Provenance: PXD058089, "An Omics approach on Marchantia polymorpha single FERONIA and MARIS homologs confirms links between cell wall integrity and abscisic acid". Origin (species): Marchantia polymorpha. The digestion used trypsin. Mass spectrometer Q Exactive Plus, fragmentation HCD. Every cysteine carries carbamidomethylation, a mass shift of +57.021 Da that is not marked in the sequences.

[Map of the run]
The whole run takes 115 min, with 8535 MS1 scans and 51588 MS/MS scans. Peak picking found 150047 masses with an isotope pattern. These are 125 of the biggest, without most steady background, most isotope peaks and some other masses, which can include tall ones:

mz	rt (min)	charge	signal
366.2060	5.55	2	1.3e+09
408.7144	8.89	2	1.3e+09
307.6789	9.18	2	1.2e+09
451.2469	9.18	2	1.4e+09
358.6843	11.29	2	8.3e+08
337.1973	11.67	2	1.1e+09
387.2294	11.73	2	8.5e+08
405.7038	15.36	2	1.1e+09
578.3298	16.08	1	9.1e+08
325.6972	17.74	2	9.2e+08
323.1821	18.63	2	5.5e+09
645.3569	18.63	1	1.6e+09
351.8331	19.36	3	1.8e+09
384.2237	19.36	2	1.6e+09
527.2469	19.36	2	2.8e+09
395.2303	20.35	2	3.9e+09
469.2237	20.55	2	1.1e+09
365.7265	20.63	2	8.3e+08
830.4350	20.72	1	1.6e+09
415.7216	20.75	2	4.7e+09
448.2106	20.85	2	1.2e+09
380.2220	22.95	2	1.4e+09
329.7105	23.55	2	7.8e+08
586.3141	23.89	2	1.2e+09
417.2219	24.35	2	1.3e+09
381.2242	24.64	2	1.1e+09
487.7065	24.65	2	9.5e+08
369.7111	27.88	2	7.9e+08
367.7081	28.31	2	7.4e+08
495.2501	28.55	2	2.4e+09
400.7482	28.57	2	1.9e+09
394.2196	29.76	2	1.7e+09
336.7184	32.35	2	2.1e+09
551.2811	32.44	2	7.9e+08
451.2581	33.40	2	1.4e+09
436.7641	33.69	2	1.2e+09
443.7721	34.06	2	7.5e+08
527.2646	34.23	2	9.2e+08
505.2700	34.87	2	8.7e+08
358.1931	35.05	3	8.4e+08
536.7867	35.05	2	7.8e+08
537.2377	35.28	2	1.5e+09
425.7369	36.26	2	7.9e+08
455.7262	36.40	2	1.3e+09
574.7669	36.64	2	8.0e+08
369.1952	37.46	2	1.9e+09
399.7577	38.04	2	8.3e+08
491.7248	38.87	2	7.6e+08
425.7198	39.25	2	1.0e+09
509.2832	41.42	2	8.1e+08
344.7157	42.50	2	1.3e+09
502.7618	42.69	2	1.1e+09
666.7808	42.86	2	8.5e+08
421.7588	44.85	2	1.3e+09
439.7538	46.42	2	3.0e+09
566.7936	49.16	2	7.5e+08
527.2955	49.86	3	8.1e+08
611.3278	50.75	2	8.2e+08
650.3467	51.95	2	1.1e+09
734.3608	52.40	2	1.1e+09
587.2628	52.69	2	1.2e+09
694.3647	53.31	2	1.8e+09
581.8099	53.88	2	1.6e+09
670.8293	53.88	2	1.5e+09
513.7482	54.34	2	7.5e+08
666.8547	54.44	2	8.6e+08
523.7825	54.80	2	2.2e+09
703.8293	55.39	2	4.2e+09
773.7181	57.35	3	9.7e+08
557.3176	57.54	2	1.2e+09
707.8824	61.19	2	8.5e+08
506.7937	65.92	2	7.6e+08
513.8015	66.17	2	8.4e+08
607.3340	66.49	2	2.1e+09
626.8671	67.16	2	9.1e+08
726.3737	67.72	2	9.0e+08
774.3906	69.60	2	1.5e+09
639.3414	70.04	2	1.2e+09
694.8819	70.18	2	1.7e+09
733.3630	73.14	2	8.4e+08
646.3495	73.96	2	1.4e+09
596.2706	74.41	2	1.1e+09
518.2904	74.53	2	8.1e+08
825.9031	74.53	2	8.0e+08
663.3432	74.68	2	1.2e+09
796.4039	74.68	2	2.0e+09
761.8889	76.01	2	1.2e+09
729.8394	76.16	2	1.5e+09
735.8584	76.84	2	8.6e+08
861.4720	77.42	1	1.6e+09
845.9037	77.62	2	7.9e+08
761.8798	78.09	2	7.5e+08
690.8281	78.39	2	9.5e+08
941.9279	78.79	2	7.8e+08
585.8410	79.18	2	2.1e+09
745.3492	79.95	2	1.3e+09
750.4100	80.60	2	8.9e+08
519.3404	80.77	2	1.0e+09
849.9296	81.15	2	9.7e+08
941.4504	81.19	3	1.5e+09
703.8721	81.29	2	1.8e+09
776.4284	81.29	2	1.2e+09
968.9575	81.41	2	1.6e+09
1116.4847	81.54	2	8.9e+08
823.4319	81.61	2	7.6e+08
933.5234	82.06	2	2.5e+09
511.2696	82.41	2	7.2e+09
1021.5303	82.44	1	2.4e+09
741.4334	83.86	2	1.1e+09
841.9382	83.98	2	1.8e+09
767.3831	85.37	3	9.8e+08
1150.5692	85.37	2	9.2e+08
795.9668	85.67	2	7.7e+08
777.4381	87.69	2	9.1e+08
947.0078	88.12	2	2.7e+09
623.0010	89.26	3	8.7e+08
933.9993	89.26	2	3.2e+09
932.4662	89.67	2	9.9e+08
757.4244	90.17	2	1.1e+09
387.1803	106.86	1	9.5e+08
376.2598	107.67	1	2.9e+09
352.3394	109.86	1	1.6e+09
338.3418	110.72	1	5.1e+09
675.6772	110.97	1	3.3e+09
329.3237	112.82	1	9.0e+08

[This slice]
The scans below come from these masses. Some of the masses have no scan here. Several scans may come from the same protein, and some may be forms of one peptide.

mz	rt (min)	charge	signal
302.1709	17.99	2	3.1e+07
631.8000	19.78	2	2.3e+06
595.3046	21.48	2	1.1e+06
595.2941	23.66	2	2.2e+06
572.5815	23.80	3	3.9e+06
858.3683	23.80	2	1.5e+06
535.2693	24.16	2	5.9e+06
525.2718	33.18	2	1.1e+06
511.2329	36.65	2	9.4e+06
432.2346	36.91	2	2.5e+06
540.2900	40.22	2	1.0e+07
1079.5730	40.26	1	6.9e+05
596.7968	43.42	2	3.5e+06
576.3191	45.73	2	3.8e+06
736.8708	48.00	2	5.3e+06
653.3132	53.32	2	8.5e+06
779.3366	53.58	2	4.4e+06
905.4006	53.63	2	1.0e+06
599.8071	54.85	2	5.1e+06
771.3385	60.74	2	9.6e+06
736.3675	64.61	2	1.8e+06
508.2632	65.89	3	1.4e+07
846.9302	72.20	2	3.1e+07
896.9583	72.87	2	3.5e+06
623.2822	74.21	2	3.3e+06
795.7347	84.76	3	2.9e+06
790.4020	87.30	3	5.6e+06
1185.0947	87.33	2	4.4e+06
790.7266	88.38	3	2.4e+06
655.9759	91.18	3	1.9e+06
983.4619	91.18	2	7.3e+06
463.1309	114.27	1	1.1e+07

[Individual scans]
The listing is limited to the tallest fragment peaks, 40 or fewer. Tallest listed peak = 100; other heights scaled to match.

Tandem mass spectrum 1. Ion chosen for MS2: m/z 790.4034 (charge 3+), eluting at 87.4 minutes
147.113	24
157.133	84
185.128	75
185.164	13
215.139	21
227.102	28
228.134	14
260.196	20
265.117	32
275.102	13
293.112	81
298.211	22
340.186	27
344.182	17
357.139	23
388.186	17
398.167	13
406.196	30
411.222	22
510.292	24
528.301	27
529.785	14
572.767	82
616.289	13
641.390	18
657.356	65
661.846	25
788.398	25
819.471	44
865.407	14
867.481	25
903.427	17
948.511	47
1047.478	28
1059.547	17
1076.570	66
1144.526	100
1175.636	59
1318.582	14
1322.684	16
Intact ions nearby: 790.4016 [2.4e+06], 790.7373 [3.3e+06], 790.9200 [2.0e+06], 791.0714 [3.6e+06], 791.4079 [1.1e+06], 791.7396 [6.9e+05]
What it could be:
1. AILTELPELASSPGSDMPNGEIK [very high, 99%]
Peak assignments:
147.113	24	y1
157.133	84	a2
185.128	75	b2
185.164	13	?
215.139	21	int. LT
227.102	28	int. PE
228.134	14	?
260.196	20	y2
265.117	32	?
275.102	13	?
293.112	81	?
298.211	22	b3
340.186	27	int. ELP
344.182	17	int. LTE
357.139	23	int. PGSD
388.186	17	?
398.167	13	int. PNGE
406.196	30	?
411.222	22	int. PELA
510.292	24	b5-H2O
528.301	27	b5
529.785	14	?
572.767	82	y11 2+
616.289	13	y12 2+
641.390	18	b6
657.356	65	y6
661.846	25	?
788.398	25	y7
819.471	44	?
865.407	14	?
867.481	25	b8
903.427	17	y8
948.511	47	?
1047.478	28	y10
1059.547	17	?
1076.570	66	?
1144.526	100	y11
1175.636	59	?
1318.582	14	y13
1322.684	16	?

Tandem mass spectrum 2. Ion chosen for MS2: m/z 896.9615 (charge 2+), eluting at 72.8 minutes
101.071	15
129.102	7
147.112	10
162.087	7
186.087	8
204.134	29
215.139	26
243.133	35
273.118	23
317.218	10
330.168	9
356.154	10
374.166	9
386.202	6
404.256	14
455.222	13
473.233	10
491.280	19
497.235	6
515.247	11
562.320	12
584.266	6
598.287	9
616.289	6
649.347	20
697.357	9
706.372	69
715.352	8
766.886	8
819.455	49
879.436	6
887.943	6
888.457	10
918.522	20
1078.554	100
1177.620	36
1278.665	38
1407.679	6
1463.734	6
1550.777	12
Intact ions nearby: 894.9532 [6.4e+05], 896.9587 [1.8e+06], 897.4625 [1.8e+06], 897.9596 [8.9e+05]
What it could be:
1. LESGQTVCVLGSASSLGK [very high, 99%]
Peak assignments:
101.071	15	immonium Q
129.102	7	y1-H2O
147.112	10	y1
162.087	7	?
186.087	8	int. GQ
204.134	29	y2
215.139	26	a2
243.133	35	b2
273.118	23	int. SGQ
317.218	10	y3
330.168	9	b3
356.154	10	?
374.166	9	int. SGQT
386.202	6	int. GQTV
404.256	14	?
455.222	13	?
473.233	10	?
491.280	19	y5
497.235	6	b5-H2O
515.247	11	b5
562.320	12	y6
584.266	6	?
598.287	9	b6-H2O
616.289	6	b6
649.347	20	y7
697.357	9	b7-H2O
706.372	69	y8
715.352	8	b7
766.886	8	y16-H2O 2+
819.455	49	y9
879.436	6	?
887.943	6	p-H2O 2+
888.457	10	?
918.522	20	y10
1078.554	100	y11
1177.620	36	y12
1278.665	38	y13
1407.679	6	?
1463.734	6	y15
1550.777	12	y16

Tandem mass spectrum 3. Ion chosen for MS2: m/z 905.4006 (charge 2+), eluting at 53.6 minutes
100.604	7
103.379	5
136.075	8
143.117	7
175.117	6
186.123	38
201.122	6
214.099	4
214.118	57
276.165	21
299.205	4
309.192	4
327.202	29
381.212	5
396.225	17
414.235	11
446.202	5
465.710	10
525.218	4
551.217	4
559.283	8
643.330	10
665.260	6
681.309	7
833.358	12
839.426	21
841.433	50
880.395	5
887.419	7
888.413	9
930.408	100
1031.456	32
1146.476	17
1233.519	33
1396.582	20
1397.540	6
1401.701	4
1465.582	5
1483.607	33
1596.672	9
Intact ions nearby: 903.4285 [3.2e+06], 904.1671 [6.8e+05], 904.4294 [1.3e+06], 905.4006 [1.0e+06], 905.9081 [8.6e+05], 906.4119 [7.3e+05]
What it could be:
1. NVLSYSDTPPANCDTR [high, 90%]
Peak assignments:
100.604	7	?
103.379	5	?
136.075	8	immonium Y
143.117	7	?
175.117	6	y1
186.123	38	a2
201.122	6	int. LS
214.099	4	?
214.118	57	b2
276.165	21	y2
299.205	4	a3
309.192	4	b3-H2O
327.202	29	b3
381.212	5	?
396.225	17	b4-H2O
414.235	11	b4
446.202	5	?
465.710	10	y8 2+
525.218	4	?
551.217	4	y4
559.283	8	b5-H2O
643.330	10	?
665.260	6	y5
681.309	7	?
833.358	12	y7
839.426	21	?
841.433	50	?
880.395	5	b8
887.419	7	?
888.413	9	?
930.408	100	y8
1031.456	32	y9
1146.476	17	y10
1233.519	33	y11
1396.582	20	y12
1397.540	6	?
1401.701	4	?
1465.582	5	y13-H2O
1483.607	33	y13
1596.672	9	y14

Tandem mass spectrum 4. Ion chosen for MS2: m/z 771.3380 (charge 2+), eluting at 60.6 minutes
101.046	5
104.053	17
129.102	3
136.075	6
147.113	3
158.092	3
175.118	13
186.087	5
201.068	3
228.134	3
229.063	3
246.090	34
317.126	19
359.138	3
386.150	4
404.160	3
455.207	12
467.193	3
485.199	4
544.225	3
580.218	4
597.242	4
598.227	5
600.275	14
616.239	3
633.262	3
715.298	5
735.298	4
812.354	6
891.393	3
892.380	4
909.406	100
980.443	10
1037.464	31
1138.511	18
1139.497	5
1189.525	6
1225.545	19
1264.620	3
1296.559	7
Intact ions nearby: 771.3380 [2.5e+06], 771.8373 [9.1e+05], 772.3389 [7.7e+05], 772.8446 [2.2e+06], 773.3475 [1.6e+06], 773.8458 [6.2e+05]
What it could be:
1. MNASTGAPPDYFDR [very high, 99%]
Peak assignments:
101.046	5	?
104.053	17	immonium M
129.102	3	?
136.075	6	immonium Y
147.113	3	?
158.092	3	y1-NH3
175.118	13	y1
186.087	5	int. NA
201.068	3	?
228.134	3	?
229.063	3	b2-NH3
246.090	34	b2
317.126	19	b3
359.138	3	?
386.150	4	b4-H2O
404.160	3	b4
455.207	12	y7 2+
467.193	3	?
485.199	4	?
544.225	3	?
580.218	4	?
597.242	4	?
598.227	5	?
600.275	14	y4
616.239	3	b7-NH3
633.262	3	b7
715.298	5	y5
735.298	4	int. PPDYFD
812.354	6	y6
891.393	3	y7-H2O
892.380	4	y7-NH3
909.406	100	y7
980.443	10	y8
1037.464	31	y9
1138.511	18	y10
1139.497	5	?
1189.525	6	?
1225.545	19	y11
1264.620	3	?
1296.559	7	?

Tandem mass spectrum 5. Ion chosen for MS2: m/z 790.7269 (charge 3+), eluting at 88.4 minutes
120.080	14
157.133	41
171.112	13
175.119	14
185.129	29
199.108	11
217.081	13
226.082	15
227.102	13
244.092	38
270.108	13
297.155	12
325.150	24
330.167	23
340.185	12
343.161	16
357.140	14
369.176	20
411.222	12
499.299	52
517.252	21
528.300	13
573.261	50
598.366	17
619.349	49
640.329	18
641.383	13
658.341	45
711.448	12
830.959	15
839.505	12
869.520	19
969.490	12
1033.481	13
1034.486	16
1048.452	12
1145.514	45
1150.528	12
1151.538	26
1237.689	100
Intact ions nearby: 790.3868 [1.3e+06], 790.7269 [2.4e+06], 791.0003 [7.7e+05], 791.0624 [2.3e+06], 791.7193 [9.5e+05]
Relative to scan 1, the neutral mass is about 0.97 Da heavier. Recurring here: that scan's b2, b5 and b6. Shifted by that mass, divided by the ion's charge: scan 1's y6 to 658.341, y10 to 1048.452, y11 to 1145.514, y11 2+ to 573.261.
What it could be:
1. AILTELPELASSPGSDMPN[Deamidated]GEIK [moderate, 75%]
Peak assignments:
120.080	14	?
157.133	41	a2
171.112	13	?
175.119	14	?
185.129	29	b2
199.108	11	?
217.081	13	?
226.082	15	?
227.102	13	?
244.092	38	?
270.108	13	int. PN[Deamidated]G
297.155	12	?
325.150	24	?
330.167	23	?
340.185	12	int. ELP
343.161	16	int. ASSP
357.140	14	int. PGSD
369.176	20	?
411.222	12	int. PELA
499.299	52	?
517.252	21	?
528.300	13	b5
573.261	50	y11 2+
598.366	17	?
619.349	49	?
640.329	18	y6-H2O
641.383	13	b6
658.341	45	y6
711.448	12	?
830.959	15	?
839.505	12	?
869.520	19	?
969.490	12	?
1033.481	13	?
1034.486	16	?
1048.452	12	y10
1145.514	45	y11
1150.528	12	?
1151.538	26	?
1237.689	100	?

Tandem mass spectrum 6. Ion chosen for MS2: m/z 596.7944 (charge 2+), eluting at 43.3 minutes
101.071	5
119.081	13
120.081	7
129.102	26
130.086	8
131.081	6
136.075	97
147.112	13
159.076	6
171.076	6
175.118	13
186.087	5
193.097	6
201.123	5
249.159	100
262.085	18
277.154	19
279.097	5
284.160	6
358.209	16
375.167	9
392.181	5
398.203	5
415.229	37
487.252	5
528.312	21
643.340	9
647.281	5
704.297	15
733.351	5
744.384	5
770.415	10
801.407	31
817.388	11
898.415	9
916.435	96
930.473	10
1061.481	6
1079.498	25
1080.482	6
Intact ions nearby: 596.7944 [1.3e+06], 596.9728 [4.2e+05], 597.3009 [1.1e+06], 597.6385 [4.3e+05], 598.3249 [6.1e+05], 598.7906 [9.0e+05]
What it could be:
1. LYDGTDIGPNK [very high, 99%]
Peak assignments:
101.071	5	?
119.081	13	?
120.081	7	?
129.102	26	y1-H2O
130.086	8	y1-NH3
131.081	6	int. GT-CO
136.075	97	immonium Y
147.112	13	y1
159.076	6	int. GT
171.076	6	?
175.118	13	?
186.087	5	?
193.097	6	?
201.123	5	?
249.159	100	a2
262.085	18	?
277.154	19	b2
279.097	5	int. YD
284.160	6	?
358.209	16	y3
375.167	9	?
392.181	5	b3
398.203	5	y4-NH3
415.229	37	y4
487.252	5	?
528.312	21	y5
643.340	9	y6
647.281	5	?
704.297	15	?
733.351	5	?
744.384	5	y7
770.415	10	?
801.407	31	y8
817.388	11	?
898.415	9	?
916.435	96	y9
930.473	10	?
1061.481	6	y10-H2O
1079.498	25	y10
1080.482	6	?

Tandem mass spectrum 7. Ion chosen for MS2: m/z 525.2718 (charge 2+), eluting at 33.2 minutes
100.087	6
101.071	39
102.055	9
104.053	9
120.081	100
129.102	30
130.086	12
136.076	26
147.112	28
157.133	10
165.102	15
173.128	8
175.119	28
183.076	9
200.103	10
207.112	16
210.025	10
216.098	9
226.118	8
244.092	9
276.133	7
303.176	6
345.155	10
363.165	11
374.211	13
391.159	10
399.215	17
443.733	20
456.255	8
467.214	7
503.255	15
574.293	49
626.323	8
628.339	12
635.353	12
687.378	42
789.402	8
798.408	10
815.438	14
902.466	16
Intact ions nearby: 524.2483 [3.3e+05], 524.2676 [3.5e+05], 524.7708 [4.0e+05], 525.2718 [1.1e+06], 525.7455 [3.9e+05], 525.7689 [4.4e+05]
What it could be:
1. FSQLAEAQR [very high, 99%]
Peak assignments:
100.087	6	?
101.071	39	immonium Q
102.055	9	immonium E
104.053	9	?
120.081	100	immonium F
129.102	30	?
130.086	12	?
136.076	26	?
147.112	28	?
157.133	10	?
165.102	15	?
173.128	8	?
175.119	28	y1
183.076	9	?
200.103	10	int. AQ
207.112	16	a2
210.025	10	?
216.098	9	int. SQ
226.118	8	?
244.092	9	?
276.133	7	?
303.176	6	y2
345.155	10	b3-H2O
363.165	11	b3
374.211	13	y3
391.159	10	?
399.215	17	y7-H2O 2+
443.733	20	?
456.255	8	?
467.214	7	?
503.255	15	y4
574.293	49	y5
626.323	8	?
628.339	12	?
635.353	12	?
687.378	42	y6
789.402	8	?
798.408	10	y7-NH3
815.438	14	y7
902.466	16	y8

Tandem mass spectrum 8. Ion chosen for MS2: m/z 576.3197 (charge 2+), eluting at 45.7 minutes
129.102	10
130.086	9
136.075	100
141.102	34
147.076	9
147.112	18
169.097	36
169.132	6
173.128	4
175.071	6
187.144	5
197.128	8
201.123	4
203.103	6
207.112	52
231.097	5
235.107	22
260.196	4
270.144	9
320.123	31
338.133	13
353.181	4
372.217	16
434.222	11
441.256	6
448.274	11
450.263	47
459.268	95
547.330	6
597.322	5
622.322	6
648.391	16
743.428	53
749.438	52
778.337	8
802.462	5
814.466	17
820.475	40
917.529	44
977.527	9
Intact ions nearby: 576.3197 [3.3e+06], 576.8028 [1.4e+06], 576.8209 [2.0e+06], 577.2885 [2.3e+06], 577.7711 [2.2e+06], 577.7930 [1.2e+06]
What it could be:
1. YAPATTVSTLK [very high, 99%]
Peak assignments:
129.102	10	y1-H2O
130.086	9	y1-NH3
136.075	100	immonium Y
141.102	34	int. AP-CO
147.076	9	?
147.112	18	y1
169.097	36	int. AP
169.132	6	?
173.128	4	int. TV-CO
175.071	6	?
187.144	5	?
197.128	8	?
201.123	4	int. TV
203.103	6	int. TT
207.112	52	a2
231.097	5	?
235.107	22	b2
260.196	4	y2
270.144	9	int. PAT
320.123	31	?
338.133	13	?
353.181	4	?
372.217	16	?
434.222	11	?
441.256	6	?
448.274	11	y4
450.263	47	y9-H2O 2+
459.268	95	y9 2+
547.330	6	?
597.322	5	?
622.322	6	?
648.391	16	y6
743.428	53	?
749.438	52	y7
778.337	8	?
802.462	5	y8-H2O
814.466	17	?
820.475	40	y8
917.529	44	y9
977.527	9	?

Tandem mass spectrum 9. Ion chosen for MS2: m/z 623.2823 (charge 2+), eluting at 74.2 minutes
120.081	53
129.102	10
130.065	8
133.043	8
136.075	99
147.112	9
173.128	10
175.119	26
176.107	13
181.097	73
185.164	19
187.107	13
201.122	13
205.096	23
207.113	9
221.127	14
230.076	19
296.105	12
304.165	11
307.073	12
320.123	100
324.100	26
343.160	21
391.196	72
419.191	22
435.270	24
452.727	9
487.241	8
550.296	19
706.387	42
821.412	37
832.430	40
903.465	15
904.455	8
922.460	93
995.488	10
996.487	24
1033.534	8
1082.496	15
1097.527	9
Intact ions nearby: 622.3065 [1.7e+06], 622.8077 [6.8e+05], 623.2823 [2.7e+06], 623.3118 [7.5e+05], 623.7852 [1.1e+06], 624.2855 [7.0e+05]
What it could be:
1. YCTDGVDLFR [very high, 99%]
Peak assignments:
120.081	53	immonium F
129.102	10	?
130.065	8	?
133.043	8	immonium C(cam)
136.075	99	immonium Y
147.112	9	?
173.128	10	?
175.119	26	y1
176.107	13	?
181.097	73	?
185.164	19	?
187.107	13	?
201.122	13	?
205.096	23	?
207.113	9	?
221.127	14	?
230.076	19	?
296.105	12	a2
304.165	11	?
307.073	12	?
320.123	100	?
324.100	26	b2
343.160	21	?
391.196	72	?
419.191	22	?
435.270	24	y3
452.727	9	y8-H2O 2+
487.241	8	?
550.296	19	y4
706.387	42	y6
821.412	37	y7
832.430	40	?
903.465	15	?
904.455	8	y8-H2O
922.460	93	y8
995.488	10	?
996.487	24	?
1033.534	8	?
1082.496	15	y9
1097.527	9	?

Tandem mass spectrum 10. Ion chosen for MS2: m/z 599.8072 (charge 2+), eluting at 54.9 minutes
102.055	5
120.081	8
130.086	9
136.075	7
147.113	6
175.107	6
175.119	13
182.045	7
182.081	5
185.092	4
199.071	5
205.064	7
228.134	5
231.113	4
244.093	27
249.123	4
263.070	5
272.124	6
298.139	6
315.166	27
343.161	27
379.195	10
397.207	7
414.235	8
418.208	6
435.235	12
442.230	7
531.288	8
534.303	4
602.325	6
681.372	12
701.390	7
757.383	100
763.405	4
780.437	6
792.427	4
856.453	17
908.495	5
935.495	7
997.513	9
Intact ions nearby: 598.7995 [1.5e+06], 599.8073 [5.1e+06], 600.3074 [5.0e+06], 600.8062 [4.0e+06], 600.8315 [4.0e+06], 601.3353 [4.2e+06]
What it could be:
1. AGDVVPELGADR [very high, 99%]
Peak assignments:
102.055	5	immonium E
120.081	8	?
130.086	9	?
136.075	7	?
147.113	6	?
175.107	6	?
175.119	13	y1
182.045	7	?
182.081	5	?
185.092	4	?
199.071	5	?
205.064	7	?
228.134	5	?
231.113	4	?
244.093	27	b3
249.123	4	?
263.070	5	?
272.124	6	int. GDV
298.139	6	?
315.166	27	a4
343.161	27	b4
379.195	10	y7 2+
397.207	7	int. PELG
414.235	8	a5
418.208	6	y4
435.235	12	?
442.230	7	b5
531.288	8	y5
534.303	4	?
602.325	6	?
681.372	12	?
701.390	7	?
757.383	100	y7
763.405	4	b8-H2O
780.437	6	?
792.427	4	?
856.453	17	y8
908.495	5	?
935.495	7	?
997.513	9	?

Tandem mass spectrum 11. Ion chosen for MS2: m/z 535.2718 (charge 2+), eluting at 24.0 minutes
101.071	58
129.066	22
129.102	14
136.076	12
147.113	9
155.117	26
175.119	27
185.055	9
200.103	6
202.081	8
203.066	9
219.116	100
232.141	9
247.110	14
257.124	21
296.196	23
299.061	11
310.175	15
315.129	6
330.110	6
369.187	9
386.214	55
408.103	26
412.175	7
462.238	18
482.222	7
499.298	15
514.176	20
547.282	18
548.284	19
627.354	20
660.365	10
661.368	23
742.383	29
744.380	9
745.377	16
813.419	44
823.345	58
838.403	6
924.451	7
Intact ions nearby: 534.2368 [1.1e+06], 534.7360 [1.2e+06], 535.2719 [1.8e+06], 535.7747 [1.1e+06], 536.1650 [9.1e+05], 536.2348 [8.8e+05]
What it could be:
1. GAQADQLPNR [very high, 99%]
Peak assignments:
101.071	58	a2
129.066	22	b2
129.102	14	?
136.076	12	?
147.113	9	?
155.117	26	?
175.119	27	y1
185.055	9	?
200.103	6	?
202.081	8	?
203.066	9	?
219.116	100	?
232.141	9	?
247.110	14	?
257.124	21	b3
296.196	23	?
299.061	11	?
310.175	15	?
315.129	6	int. QAD
330.110	6	?
369.187	9	y3-NH3
386.214	55	y3
408.103	26	?
412.175	7	?
462.238	18	y8-H2O 2+
482.222	7	?
499.298	15	y4
514.176	20	?
547.282	18	?
548.284	19	?
627.354	20	y5
660.365	10	?
661.368	23	?
742.383	29	y6
744.380	9	?
745.377	16	?
813.419	44	y7
823.345	58	?
838.403	6	?
924.451	7	y8-NH3

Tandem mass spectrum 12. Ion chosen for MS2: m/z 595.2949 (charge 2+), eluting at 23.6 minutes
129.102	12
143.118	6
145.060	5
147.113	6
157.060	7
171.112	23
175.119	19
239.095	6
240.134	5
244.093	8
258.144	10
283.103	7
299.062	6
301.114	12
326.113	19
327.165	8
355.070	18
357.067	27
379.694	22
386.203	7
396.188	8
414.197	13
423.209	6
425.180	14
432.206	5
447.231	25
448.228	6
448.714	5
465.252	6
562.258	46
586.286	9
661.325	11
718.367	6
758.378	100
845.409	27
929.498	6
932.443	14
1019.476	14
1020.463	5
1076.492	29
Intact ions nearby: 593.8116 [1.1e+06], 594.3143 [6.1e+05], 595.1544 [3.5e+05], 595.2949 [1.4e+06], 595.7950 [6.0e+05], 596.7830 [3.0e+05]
What it could be:
1. IGSSSPVN[Deamidated]GNTR [very high, 99%]
Peak assignments:
129.102	12	?
143.118	6	a2
145.060	5	int. GS
147.113	6	?
157.060	7	?
171.112	23	b2
175.119	19	y1
239.095	6	?
240.134	5	b3-H2O
244.093	8	?
258.144	10	b3
283.103	7	?
299.062	6	?
301.114	12	?
326.113	19	?
327.165	8	b4-H2O
355.070	18	?
357.067	27	?
379.694	22	y7 2+
386.203	7	?
396.188	8	?
414.197	13	b5-H2O
423.209	6	y8 2+
425.180	14	?
432.206	5	b5
447.231	25	y4
448.228	6	?
448.714	5	?
465.252	6	?
562.258	46	y5
586.286	9	p-H2O 2+
661.325	11	y6
718.367	6	?
758.378	100	y7
845.409	27	y8
929.498	6	?
932.443	14	y9
1019.476	14	y10
1020.463	5	?
1076.492	29	y11

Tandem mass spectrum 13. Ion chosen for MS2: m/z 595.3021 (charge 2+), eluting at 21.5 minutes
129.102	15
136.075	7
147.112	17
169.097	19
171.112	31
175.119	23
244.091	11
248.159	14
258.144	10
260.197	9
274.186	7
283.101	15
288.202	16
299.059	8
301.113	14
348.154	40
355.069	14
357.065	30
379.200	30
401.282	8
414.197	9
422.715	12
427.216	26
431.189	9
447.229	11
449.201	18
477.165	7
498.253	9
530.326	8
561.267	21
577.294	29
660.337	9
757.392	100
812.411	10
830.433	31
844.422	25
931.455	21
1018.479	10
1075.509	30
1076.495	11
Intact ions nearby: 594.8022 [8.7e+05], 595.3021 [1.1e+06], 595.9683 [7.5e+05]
What it could be:
1. IGSSSPVNGNTR with an M+1 precursor [very high, 99%]
Peak assignments:
129.102	15	?
136.075	7	?
147.112	17	?
169.097	19	?
171.112	31	b2
175.119	23	y1
244.091	11	?
248.159	14	?
258.144	10	b3
260.197	9	?
274.186	7	?
283.101	15	?
288.202	16	?
299.059	8	?
301.113	14	?
348.154	40	?
355.069	14	?
357.065	30	?
379.200	30	y7 2+
401.282	8	?
414.197	9	b5-H2O
422.715	12	y8 2+
427.216	26	?
431.189	9	?
447.229	11	y4
449.201	18	?
477.165	7	?
498.253	9	?
530.326	8	?
561.267	21	y5
577.294	29	?
660.337	9	y6
757.392	100	y7
812.411	10	?
830.433	31	?
844.422	25	y8
931.455	21	y9
1018.479	10	y10
1075.509	30	y11
1076.495	11	?

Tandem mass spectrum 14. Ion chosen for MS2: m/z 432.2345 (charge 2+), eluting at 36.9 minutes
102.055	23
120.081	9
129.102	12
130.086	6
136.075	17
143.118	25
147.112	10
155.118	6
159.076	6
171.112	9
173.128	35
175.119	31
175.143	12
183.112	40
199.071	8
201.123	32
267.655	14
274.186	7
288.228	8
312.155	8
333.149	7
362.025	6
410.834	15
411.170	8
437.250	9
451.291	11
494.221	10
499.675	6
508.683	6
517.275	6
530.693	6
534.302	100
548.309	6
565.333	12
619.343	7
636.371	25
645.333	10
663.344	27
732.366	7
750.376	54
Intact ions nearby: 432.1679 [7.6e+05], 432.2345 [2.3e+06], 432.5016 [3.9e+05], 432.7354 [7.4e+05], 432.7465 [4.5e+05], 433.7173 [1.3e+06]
What it could be:
1. LSEPYVR [very high, 99%]
Peak assignments:
102.055	23	immonium E
120.081	9	?
129.102	12	?
130.086	6	?
136.075	17	immonium Y
143.118	25	?
147.112	10	?
155.118	6	?
159.076	6	?
171.112	9	?
173.128	35	a2
175.119	31	y1
175.143	12	?
183.112	40	b2-H2O
199.071	8	?
201.123	32	b2
267.655	14	y4 2+
274.186	7	y2
288.228	8	?
312.155	8	b3-H2O
333.149	7	?
362.025	6	?
410.834	15	?
411.170	8	?
437.250	9	y3
451.291	11	?
494.221	10	?
499.675	6	?
508.683	6	?
517.275	6	y4-NH3
530.693	6	?
534.302	100	y4
548.309	6	?
565.333	12	?
619.343	7	?
636.371	25	?
645.333	10	y5-H2O
663.344	27	y5
732.366	7	y6-H2O
750.376	54	y6

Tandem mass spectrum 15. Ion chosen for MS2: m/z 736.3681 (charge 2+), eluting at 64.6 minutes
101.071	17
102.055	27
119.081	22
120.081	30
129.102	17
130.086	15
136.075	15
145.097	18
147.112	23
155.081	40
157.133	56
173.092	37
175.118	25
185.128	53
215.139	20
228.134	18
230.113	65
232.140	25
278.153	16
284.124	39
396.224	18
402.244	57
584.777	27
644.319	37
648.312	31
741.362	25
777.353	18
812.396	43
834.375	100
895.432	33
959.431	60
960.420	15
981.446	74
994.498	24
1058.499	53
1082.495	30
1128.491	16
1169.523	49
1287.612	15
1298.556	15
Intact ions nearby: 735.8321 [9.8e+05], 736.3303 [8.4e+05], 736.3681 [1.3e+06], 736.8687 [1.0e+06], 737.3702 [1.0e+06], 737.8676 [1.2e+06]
What it could be:
1. ALTQVM[Oxidation]ATNTFMK [very high, 99%]
Peak assignments:
101.071	17	immonium Q
102.055	27	?
119.081	22	?
120.081	30	immonium F
129.102	17	y1-H2O
130.086	15	y1-NH3
136.075	15	?
145.097	18	?
147.112	23	y1
155.081	40	?
157.133	56	a2
173.092	37	?
175.118	25	?
185.128	53	b2
215.139	20	?
228.134	18	?
230.113	65	?
232.140	25	?
278.153	16	y2
284.124	39	?
396.224	18	b4-H2O
402.244	57	?
584.777	27	y10-H2O 2+
644.319	37	?
648.312	31	?
741.362	25	y6
777.353	18	?
812.396	43	y7
834.375	100	?
895.432	33	y8-CH4SO
959.431	60	y8
960.420	15	?
981.446	74	?
994.498	24	y9-CH4SO
1058.499	53	y9
1082.495	30	?
1128.491	16	?
1169.523	49	y10-NH3
1287.612	15	y11
1298.556	15	?

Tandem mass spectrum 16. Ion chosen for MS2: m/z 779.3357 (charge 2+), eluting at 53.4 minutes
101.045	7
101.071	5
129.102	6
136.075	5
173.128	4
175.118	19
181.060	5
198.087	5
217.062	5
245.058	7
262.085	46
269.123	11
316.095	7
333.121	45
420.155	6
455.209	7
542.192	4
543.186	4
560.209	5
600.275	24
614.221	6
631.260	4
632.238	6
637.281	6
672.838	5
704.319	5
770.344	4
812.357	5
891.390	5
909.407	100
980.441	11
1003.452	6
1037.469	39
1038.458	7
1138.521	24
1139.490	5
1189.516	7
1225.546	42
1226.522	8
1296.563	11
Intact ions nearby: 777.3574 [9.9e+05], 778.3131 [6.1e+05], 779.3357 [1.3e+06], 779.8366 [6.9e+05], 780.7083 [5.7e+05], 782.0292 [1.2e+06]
Relative to scan 4, the neutral mass is about 16.00 Da heavier. Shared peaks include scan 4's y4, y6, y7, y7 2+, y8, y9, y10 and y11. Moved by the same mass: that scan's b2 to 262.085, b3 to 333.121, b4 to 420.155.
What it could be:
1. M[Oxidation]NASTGAPPDYFDR [very high, 99%]
Peak assignments:
101.045	7	?
101.071	5	?
129.102	6	?
136.075	5	immonium Y
173.128	4	?
175.118	19	y1
181.060	5	?
198.087	5	b2-CH4SO
217.062	5	?
245.058	7	b2-NH3
262.085	46	b2
269.123	11	b3-CH4SO
316.095	7	b3-NH3
333.121	45	b3
420.155	6	b4
455.209	7	y7 2+
542.192	4	?
543.186	4	?
560.209	5	b6-H2O
600.275	24	y4
614.221	6	?
631.260	4	?
632.238	6	b7-NH3
637.281	6	?
672.838	5	?
704.319	5	?
770.344	4	?
812.357	5	y6
891.390	5	y7-H2O
909.407	100	y7
980.441	11	y8
1003.452	6	?
1037.469	39	y9
1038.458	7	?
1138.521	24	y10
1139.490	5	?
1189.516	7	?
1225.546	42	y11
1226.522	8	?
1296.563	11	y12

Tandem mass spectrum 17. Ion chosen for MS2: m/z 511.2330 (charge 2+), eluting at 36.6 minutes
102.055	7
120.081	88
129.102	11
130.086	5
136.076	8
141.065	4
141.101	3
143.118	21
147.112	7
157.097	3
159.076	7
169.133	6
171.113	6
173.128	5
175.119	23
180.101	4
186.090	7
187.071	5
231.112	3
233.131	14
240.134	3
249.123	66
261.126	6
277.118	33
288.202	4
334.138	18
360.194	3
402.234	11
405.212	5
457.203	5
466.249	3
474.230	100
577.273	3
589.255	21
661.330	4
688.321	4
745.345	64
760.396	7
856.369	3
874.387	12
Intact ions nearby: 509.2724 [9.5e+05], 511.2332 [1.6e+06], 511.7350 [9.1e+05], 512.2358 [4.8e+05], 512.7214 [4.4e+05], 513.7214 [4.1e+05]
What it could be:
1. FEGVDPSDR [very high, 99%]
Peak assignments:
102.055	7	immonium E
120.081	88	immonium F
129.102	11	int. GV-CO
130.086	5	?
136.076	8	?
141.065	4	?
141.101	3	?
143.118	21	?
147.112	7	?
157.097	3	int. GV
159.076	7	int. EG-CO
169.133	6	?
171.113	6	?
173.128	5	?
175.119	23	y1
180.101	4	?
186.090	7	?
187.071	5	int. EG
231.112	3	?
233.131	14	?
240.134	3	?
249.123	66	a2
261.126	6	?
277.118	33	b2
288.202	4	?
334.138	18	b3
360.194	3	?
402.234	11	?
405.212	5	?
457.203	5	y4-NH3
466.249	3	?
474.230	100	y4
577.273	3	?
589.255	21	y5
661.330	4	?
688.321	4	y6
745.345	64	y7
760.396	7	?
856.369	3	y8-H2O
874.387	12	y8

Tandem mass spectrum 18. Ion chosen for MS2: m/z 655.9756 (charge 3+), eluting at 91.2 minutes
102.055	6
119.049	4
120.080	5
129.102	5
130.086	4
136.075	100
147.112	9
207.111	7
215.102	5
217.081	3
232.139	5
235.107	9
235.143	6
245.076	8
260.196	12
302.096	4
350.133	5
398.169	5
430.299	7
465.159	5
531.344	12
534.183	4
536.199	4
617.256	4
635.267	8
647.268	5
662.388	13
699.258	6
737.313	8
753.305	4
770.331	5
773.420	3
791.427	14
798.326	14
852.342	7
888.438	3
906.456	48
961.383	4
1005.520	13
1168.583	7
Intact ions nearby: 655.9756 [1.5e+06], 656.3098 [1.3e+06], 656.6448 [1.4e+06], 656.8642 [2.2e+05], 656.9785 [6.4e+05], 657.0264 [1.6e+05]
What it could be:
1. YAVDDAYYVDEMTGILK [very high, 99%]
Peak assignments:
102.055	6	immonium E
119.049	4	?
120.080	5	?
129.102	5	y1-H2O
130.086	4	y1-NH3
136.075	100	immonium Y
147.112	9	y1
207.111	7	a2
215.102	5	int. VD
217.081	3	int. DE-CO
232.139	5	?
235.107	9	b2
235.143	6	?
245.076	8	int. DE
260.196	12	y2
302.096	4	int. DDA
350.133	5	int. DAY
398.169	5	int. AYY
430.299	7	y4
465.159	5	int. DDAY
531.344	12	y5
534.183	4	?
536.199	4	?
617.256	4	b6-H2O
635.267	8	b6
647.268	5	?
662.388	13	y6
699.258	6	?
737.313	8	?
753.305	4	?
770.331	5	a7
773.420	3	y7-H2O
791.427	14	y7
798.326	14	b7
852.342	7	?
888.438	3	y8-H2O
906.456	48	y8
961.383	4	b8
1005.520	13	y9
1168.583	7	y10

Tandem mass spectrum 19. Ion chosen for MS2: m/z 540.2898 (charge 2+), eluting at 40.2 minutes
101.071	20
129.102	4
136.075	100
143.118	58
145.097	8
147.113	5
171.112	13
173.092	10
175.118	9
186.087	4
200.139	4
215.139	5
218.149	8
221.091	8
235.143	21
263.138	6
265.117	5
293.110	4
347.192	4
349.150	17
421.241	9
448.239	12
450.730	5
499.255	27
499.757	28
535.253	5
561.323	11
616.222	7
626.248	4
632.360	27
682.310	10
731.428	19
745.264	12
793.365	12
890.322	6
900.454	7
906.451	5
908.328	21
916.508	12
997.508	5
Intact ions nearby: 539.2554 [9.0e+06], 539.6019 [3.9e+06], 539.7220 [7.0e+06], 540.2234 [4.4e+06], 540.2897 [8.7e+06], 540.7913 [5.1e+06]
What it could be:
1. YGQVALTEAK [very high, 99%]
Peak assignments:
101.071	20	immonium Q
129.102	4	y1-H2O
136.075	100	immonium Y
143.118	58	int. VA-CO
145.097	8	?
147.113	5	y1
171.112	13	int. VA
173.092	10	?
175.118	9	?
186.087	4	int. GQ
200.139	4	y2-H2O
215.139	5	int. LT
218.149	8	y2
221.091	8	b2
235.143	21	?
263.138	6	?
265.117	5	?
293.110	4	?
347.192	4	y3
349.150	17	b3
421.241	9	y8-H2O 2+
448.239	12	y4
450.730	5	?
499.255	27	?
499.757	28	?
535.253	5	?
561.323	11	y5
616.222	7	?
626.248	4	?
632.360	27	y6
682.310	10	?
731.428	19	y7
745.264	12	?
793.365	12	?
890.322	6	?
900.454	7	?
906.451	5	?
908.328	21	?
916.508	12	y9
997.508	5	?

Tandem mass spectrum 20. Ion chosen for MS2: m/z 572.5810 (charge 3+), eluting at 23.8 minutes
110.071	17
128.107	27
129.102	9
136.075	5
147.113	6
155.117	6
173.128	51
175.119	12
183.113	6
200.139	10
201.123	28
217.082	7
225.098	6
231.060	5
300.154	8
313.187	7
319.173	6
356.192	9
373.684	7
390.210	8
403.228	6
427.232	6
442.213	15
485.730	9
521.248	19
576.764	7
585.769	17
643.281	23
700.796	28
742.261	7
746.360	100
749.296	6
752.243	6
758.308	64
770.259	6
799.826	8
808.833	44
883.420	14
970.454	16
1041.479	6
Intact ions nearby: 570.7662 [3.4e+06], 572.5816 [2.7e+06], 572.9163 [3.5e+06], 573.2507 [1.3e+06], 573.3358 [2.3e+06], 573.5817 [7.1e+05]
What it could be:
1. VTDDDEASHPQMAGSR [very high, 99%]
Peak assignments:
110.071	17	immonium H
128.107	27	?
129.102	9	?
136.075	5	?
147.113	6	?
155.117	6	?
173.128	51	a2
175.119	12	y1
183.113	6	b2-H2O
200.139	10	?
201.123	28	b2
217.082	7	int. TD
225.098	6	int. SH
231.060	5	int. DD
300.154	8	?
313.187	7	?
319.173	6	y3
356.192	9	?
373.684	7	y7 2+
390.210	8	y4
403.228	6	?
427.232	6	?
442.213	15	y8 2+
485.730	9	y9 2+
521.248	19	y5
576.764	7	y11-H2O 2+
585.769	17	y11 2+
643.281	23	y12 2+
700.796	28	y13 2+
742.261	7	?
746.360	100	y7
749.296	6	?
752.243	6	?
758.308	64	y14 2+
770.259	6	?
799.826	8	y15-H2O 2+
808.833	44	y15 2+
883.420	14	y8
970.454	16	y9
1041.479	6	y10

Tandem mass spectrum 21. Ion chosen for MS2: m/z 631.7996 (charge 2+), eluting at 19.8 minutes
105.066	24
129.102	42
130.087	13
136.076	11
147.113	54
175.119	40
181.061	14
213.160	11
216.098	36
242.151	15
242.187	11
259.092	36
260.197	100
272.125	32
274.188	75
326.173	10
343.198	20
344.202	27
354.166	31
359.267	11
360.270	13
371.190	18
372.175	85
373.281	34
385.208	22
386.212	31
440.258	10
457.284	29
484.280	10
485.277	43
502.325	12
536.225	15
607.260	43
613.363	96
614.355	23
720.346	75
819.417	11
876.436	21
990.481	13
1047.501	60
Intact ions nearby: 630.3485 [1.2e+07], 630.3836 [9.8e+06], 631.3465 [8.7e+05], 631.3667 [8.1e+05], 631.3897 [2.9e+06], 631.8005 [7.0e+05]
What it could be:
1. SQGNGVIANSCR [very high, 99%]
Peak assignments:
105.066	24	?
129.102	42	?
130.087	13	?
136.076	11	?
147.113	54	?
175.119	40	y1
181.061	14	?
213.160	11	?
216.098	36	b2
242.151	15	?
242.187	11	?
259.092	36	?
260.197	100	?
272.125	32	?
274.188	75	?
326.173	10	?
343.198	20	?
344.202	27	?
354.166	31	?
359.267	11	?
360.270	13	?
371.190	18	?
372.175	85	?
373.281	34	?
385.208	22	?
386.212	31	?
440.258	10	?
457.284	29	?
484.280	10	?
485.277	43	?
502.325	12	?
536.225	15	y4
607.260	43	y5
613.363	96	?
614.355	23	?
720.346	75	y6
819.417	11	y7
876.436	21	y8
990.481	13	y9
1047.501	60	y10

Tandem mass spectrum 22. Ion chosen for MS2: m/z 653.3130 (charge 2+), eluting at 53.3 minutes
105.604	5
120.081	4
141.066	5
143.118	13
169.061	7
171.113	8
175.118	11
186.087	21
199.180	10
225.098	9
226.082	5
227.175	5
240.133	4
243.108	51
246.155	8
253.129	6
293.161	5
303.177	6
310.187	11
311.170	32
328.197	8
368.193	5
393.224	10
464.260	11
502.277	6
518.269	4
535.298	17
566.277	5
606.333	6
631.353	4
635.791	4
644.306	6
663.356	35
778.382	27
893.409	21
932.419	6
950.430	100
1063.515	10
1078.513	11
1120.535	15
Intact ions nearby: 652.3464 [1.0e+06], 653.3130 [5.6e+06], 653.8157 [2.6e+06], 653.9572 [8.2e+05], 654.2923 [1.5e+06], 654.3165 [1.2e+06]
What it could be:
1. ANGLGDDGAAAFAR [very high, 99%]
Peak assignments:
105.604	5	?
120.081	4	immonium F
141.066	5	?
143.118	13	int. GL-CO
169.061	7	b2-NH3
171.113	8	int. GL
175.118	11	y1
186.087	21	b2
199.180	10	?
225.098	9	b3-H2O
226.082	5	b3-NH3
227.175	5	?
240.133	4	?
243.108	51	b3
246.155	8	y2
253.129	6	?
293.161	5	?
303.177	6	?
310.187	11	?
311.170	32	?
328.197	8	?
368.193	5	?
393.224	10	y3
464.260	11	y4
502.277	6	?
518.269	4	y5-NH3
535.298	17	y5
566.277	5	?
606.333	6	y6
631.353	4	?
635.791	4	?
644.306	6	p-H2O 2+
663.356	35	y7
778.382	27	y8
893.409	21	y9
932.419	6	y10-H2O
950.430	100	y10
1063.515	10	y11
1078.513	11	?
1120.535	15	y12

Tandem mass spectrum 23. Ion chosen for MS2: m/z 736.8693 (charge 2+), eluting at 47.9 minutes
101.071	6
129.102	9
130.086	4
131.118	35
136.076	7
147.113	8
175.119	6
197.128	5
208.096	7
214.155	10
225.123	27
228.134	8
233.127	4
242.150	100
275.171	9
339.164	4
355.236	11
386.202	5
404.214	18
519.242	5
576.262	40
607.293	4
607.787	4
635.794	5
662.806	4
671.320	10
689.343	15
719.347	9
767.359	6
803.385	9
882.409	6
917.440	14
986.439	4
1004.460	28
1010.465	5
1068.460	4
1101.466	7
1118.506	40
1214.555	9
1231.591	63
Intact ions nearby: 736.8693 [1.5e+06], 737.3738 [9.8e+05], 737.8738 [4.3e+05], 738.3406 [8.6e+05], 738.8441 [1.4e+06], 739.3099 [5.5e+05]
What it could be:
1. LQLNSNNIGDEGAK [very high, 99%]
Peak assignments:
101.071	6	immonium Q
129.102	9	y1-H2O
130.086	4	y1-NH3
131.118	35	?
136.076	7	?
147.113	8	y1
175.119	6	?
197.128	5	?
208.096	7	?
214.155	10	a2
225.123	27	b2-NH3
228.134	8	int. LN
233.127	4	?
242.150	100	b2
275.171	9	y3
339.164	4	?
355.236	11	b3
386.202	5	y4-H2O
404.214	18	y4
519.242	5	y5
576.262	40	y6
607.293	4	y12-H2O 2+
607.787	4	y12-NH3 2+
635.794	5	?
662.806	4	?
671.320	10	y13-H2O 2+
689.343	15	y7
719.347	9	?
767.359	6	?
803.385	9	y8
882.409	6	?
917.440	14	y9
986.439	4	?
1004.460	28	y10
1010.465	5	?
1068.460	4	?
1101.466	7	?
1118.506	40	y11
1214.555	9	y12-NH3
1231.591	63	y12

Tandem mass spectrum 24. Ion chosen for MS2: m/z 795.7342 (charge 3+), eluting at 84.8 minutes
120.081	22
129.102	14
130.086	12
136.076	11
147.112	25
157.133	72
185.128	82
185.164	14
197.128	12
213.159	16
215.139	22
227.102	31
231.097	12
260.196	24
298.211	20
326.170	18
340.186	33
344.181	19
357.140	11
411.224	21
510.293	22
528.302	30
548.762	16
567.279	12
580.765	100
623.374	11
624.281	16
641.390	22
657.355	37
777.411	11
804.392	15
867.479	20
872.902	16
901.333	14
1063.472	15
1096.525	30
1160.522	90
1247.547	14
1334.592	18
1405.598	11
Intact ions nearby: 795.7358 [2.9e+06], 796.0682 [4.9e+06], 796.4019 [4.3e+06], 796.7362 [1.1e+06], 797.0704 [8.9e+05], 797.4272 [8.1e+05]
Compared with scan 1, the neutral mass is about 15.99 Da heavier. Recurring here: scan 1's b2, b3, b5, b6, b8, y1, y2 and y6. Moved by the same mass, divided by the ion's charge: that scan's y7 to 804.392, y10 to 1063.472, y11 to 1160.522, y11 2+ to 580.765, y12 2+ to 624.281.
What it could be:
1. AILTELPELASSPGSDM[Oxidation]PNGEIK [very high, 99%]
Peak assignments:
120.081	22	?
129.102	14	y1-H2O
130.086	12	y1-NH3
136.076	11	?
147.112	25	y1
157.133	72	a2
185.128	82	b2
185.164	14	?
197.128	12	int. LT-H2O
213.159	16	?
215.139	22	int. LT
227.102	31	int. PE
231.097	12	int. TE
260.196	24	y2
298.211	20	b3
326.170	18	int. LTE-H2O
340.186	33	int. ELP
344.181	19	int. LTE
357.140	11	int. PGSD
411.224	21	int. PELA
510.293	22	b5-H2O
528.302	30	b5
548.762	16	y11-CH4SO 2+
567.279	12	?
580.765	100	y11 2+
623.374	11	b6-H2O
624.281	16	y12 2+
641.390	22	b6
657.355	37	y6
777.411	11	?
804.392	15	y7
867.479	20	b8
872.902	16	y17 2+
901.333	14	?
1063.472	15	y10
1096.525	30	y11-CH4SO
1160.522	90	y11
1247.547	14	y12
1334.592	18	y13
1405.598	11	?

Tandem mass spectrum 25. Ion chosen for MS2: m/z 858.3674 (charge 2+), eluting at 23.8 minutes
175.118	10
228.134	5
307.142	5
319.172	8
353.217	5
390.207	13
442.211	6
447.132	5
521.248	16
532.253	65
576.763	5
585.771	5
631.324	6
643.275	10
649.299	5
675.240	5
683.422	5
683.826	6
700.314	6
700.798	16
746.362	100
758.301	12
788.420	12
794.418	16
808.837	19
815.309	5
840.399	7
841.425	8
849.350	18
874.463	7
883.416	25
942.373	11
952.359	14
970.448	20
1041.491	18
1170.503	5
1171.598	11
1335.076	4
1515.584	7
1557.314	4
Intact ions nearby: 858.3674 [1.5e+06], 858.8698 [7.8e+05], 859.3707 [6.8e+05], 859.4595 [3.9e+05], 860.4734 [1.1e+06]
The same neutral mass as scan 20, in a different charge state and at about the same time. Shared peaks include scan 20's y8 2+, y9, y10, y11 2+, y12 2+, y13 2+, y14 2+ and y15 2+.
What it could be:
1. VTDDDEASHPQMAGSR [very high, 99%]
Peak assignments:
175.118	10	y1
228.134	5	?
307.142	5	?
319.172	8	y3
353.217	5	?
390.207	13	y4
442.211	6	y8 2+
447.132	5	int. TDDD
521.248	16	y5
532.253	65	?
576.763	5	y11-H2O 2+
585.771	5	y11 2+
631.324	6	?
643.275	10	y12 2+
649.299	5	y6
675.240	5	b6
683.422	5	?
683.826	6	?
700.314	6	?
700.798	16	y13 2+
746.362	100	y7
758.301	12	y14 2+
788.420	12	?
794.418	16	?
808.837	19	y15 2+
815.309	5	b8-H2O
840.399	7	?
841.425	8	?
849.350	18	p-H2O 2+
874.463	7	?
883.416	25	y8
942.373	11	?
952.359	14	b9-H2O
970.448	20	y9
1041.491	18	y10
1170.503	5	?
1171.598	11	?
1335.076	4	?
1515.584	7	y14
1557.314	4	?

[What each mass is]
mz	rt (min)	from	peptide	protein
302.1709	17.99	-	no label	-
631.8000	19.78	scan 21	SQGNGVIANSCR	4-alpha-glucanotransferase (A0A176VMC8)
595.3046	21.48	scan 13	IGSSSPVNGNTR with an M+1 precursor	Uncharacterized protein (A0A176WP54)
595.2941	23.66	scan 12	IGSSSPVN[Deamidated]GNTR	Uncharacterized protein (A0A176WP54)
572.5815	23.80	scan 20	VTDDDEASHPQMAGSR	Uncharacterized protein (A0A176WP54)
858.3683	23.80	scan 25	VTDDDEASHPQMAGSR	Uncharacterized protein (A0A176WP54)
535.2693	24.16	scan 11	GAQADQLPNR	Nucleobase-ascorbate transporter 12 (A0A176W8P5)
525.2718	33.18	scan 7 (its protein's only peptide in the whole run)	FSQLAEAQR	G-patch domain-containing protein (A0A176VPK1) (rests on one peptide)
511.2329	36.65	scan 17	FEGVDPSDR	Uncharacterized protein (A0A176WP54)
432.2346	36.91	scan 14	LSEPYVR	4-alpha-glucanotransferase (A0A176VMC8)
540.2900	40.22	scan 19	YGQVALTEAK	Uncharacterized protein (A0AAF6BCF1)
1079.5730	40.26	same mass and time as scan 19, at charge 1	YGQVALTEAK	Uncharacterized protein (A0AAF6BCF1)
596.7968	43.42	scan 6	LYDGTDIGPNK	Membrane-anchored ubiquitin-fold protein (A0AAF6B9Q0)
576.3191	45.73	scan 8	YAPATTVSTLK	Membrane-anchored ubiquitin-fold protein (A0AAF6B9Q0)
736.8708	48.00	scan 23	LQLNSNNIGDEGAK	Uncharacterized protein (A0AAF6BCF1)
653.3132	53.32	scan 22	ANGLGDDGAAAFAR	Uncharacterized protein (A0AAF6BCF1)
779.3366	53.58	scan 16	M[Oxidation]NASTGAPPDYFDR	4-alpha-glucanotransferase (A0A176VMC8)
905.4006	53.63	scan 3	NVLSYSDTPPANCDTR	4-alpha-glucanotransferase (A0A176VMC8)
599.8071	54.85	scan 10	AGDVVPELGADR	4-alpha-glucanotransferase (A0A176VMC8)
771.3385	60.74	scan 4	MNASTGAPPDYFDR	4-alpha-glucanotransferase (A0A176VMC8)
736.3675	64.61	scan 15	ALTQVM[Oxidation]ATNTFMK	Uncharacterized protein (A0AAF6BCF1)
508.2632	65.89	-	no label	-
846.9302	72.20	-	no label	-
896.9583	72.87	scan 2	LESGQTVCVLGSASSLGK	4-alpha-glucanotransferase (A0A176VMC8)
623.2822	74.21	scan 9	YCTDGVDLFR	Xaa-Pro dipeptidase (A0A176VE68)
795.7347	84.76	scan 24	AILTELPELASSPGSDM[Oxidation]PNGEIK	4-alpha-glucanotransferase (A0A176VMC8)
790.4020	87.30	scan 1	AILTELPELASSPGSDMPNGEIK	4-alpha-glucanotransferase (A0A176VMC8)
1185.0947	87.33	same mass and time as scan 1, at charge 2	AILTELPELASSPGSDMPNGEIK	4-alpha-glucanotransferase (A0A176VMC8)
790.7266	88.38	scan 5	AILTELPELASSPGSDMPN[Deamidated]GEIK (uncertain)	4-alpha-glucanotransferase (A0A176VMC8), if the peptide is right
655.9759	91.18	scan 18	YAVDDAYYVDEMTGILK	Xaa-Pro dipeptidase (A0A176VE68)
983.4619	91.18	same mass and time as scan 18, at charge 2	YAVDDAYYVDEMTGILK	Xaa-Pro dipeptidase (A0A176VE68)
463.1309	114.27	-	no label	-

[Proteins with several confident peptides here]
- Scans 1, 2, 3, 4, 10, 14, 16, 21 and 24: 7 peptides of 4-alpha-glucanotransferase (AXG93_1175s1080, A0A176VMC8). These scans cover residues 180-197, 237-248, 517-530, 615-621, 839-854, 936-958 and 967-978 of its 1003 residues. Scan 5 may belong here too.
- Scans 6 and 8: 2 peptides of Membrane-anchored ubiquitin-fold protein (Mp_4g14000, A0AAF6B9Q0). These scans cover residues 13-34 of its 118 residues.
- Scans 9 and 18: 2 peptides of Xaa-Pro dipeptidase (AXG93_4448s1270, A0A176VE68). These scans cover residues 56-65 and 120-136 of its 471 residues.
- Scans 12, 13, 17, 20 and 25: 3 peptides of Uncharacterized protein (AXG93_593s1040, A0A176WP54). These scans cover residues 30-41, 130-145 and 702-710 of its 1183 residues.
- Scans 15, 19, 22 and 23: 4 peptides of Uncharacterized protein (Mp_4g21830, A0AAF6BCF1). These scans cover residues 216-228, 258-271, 515-528 and 580-589 of its 605 residues.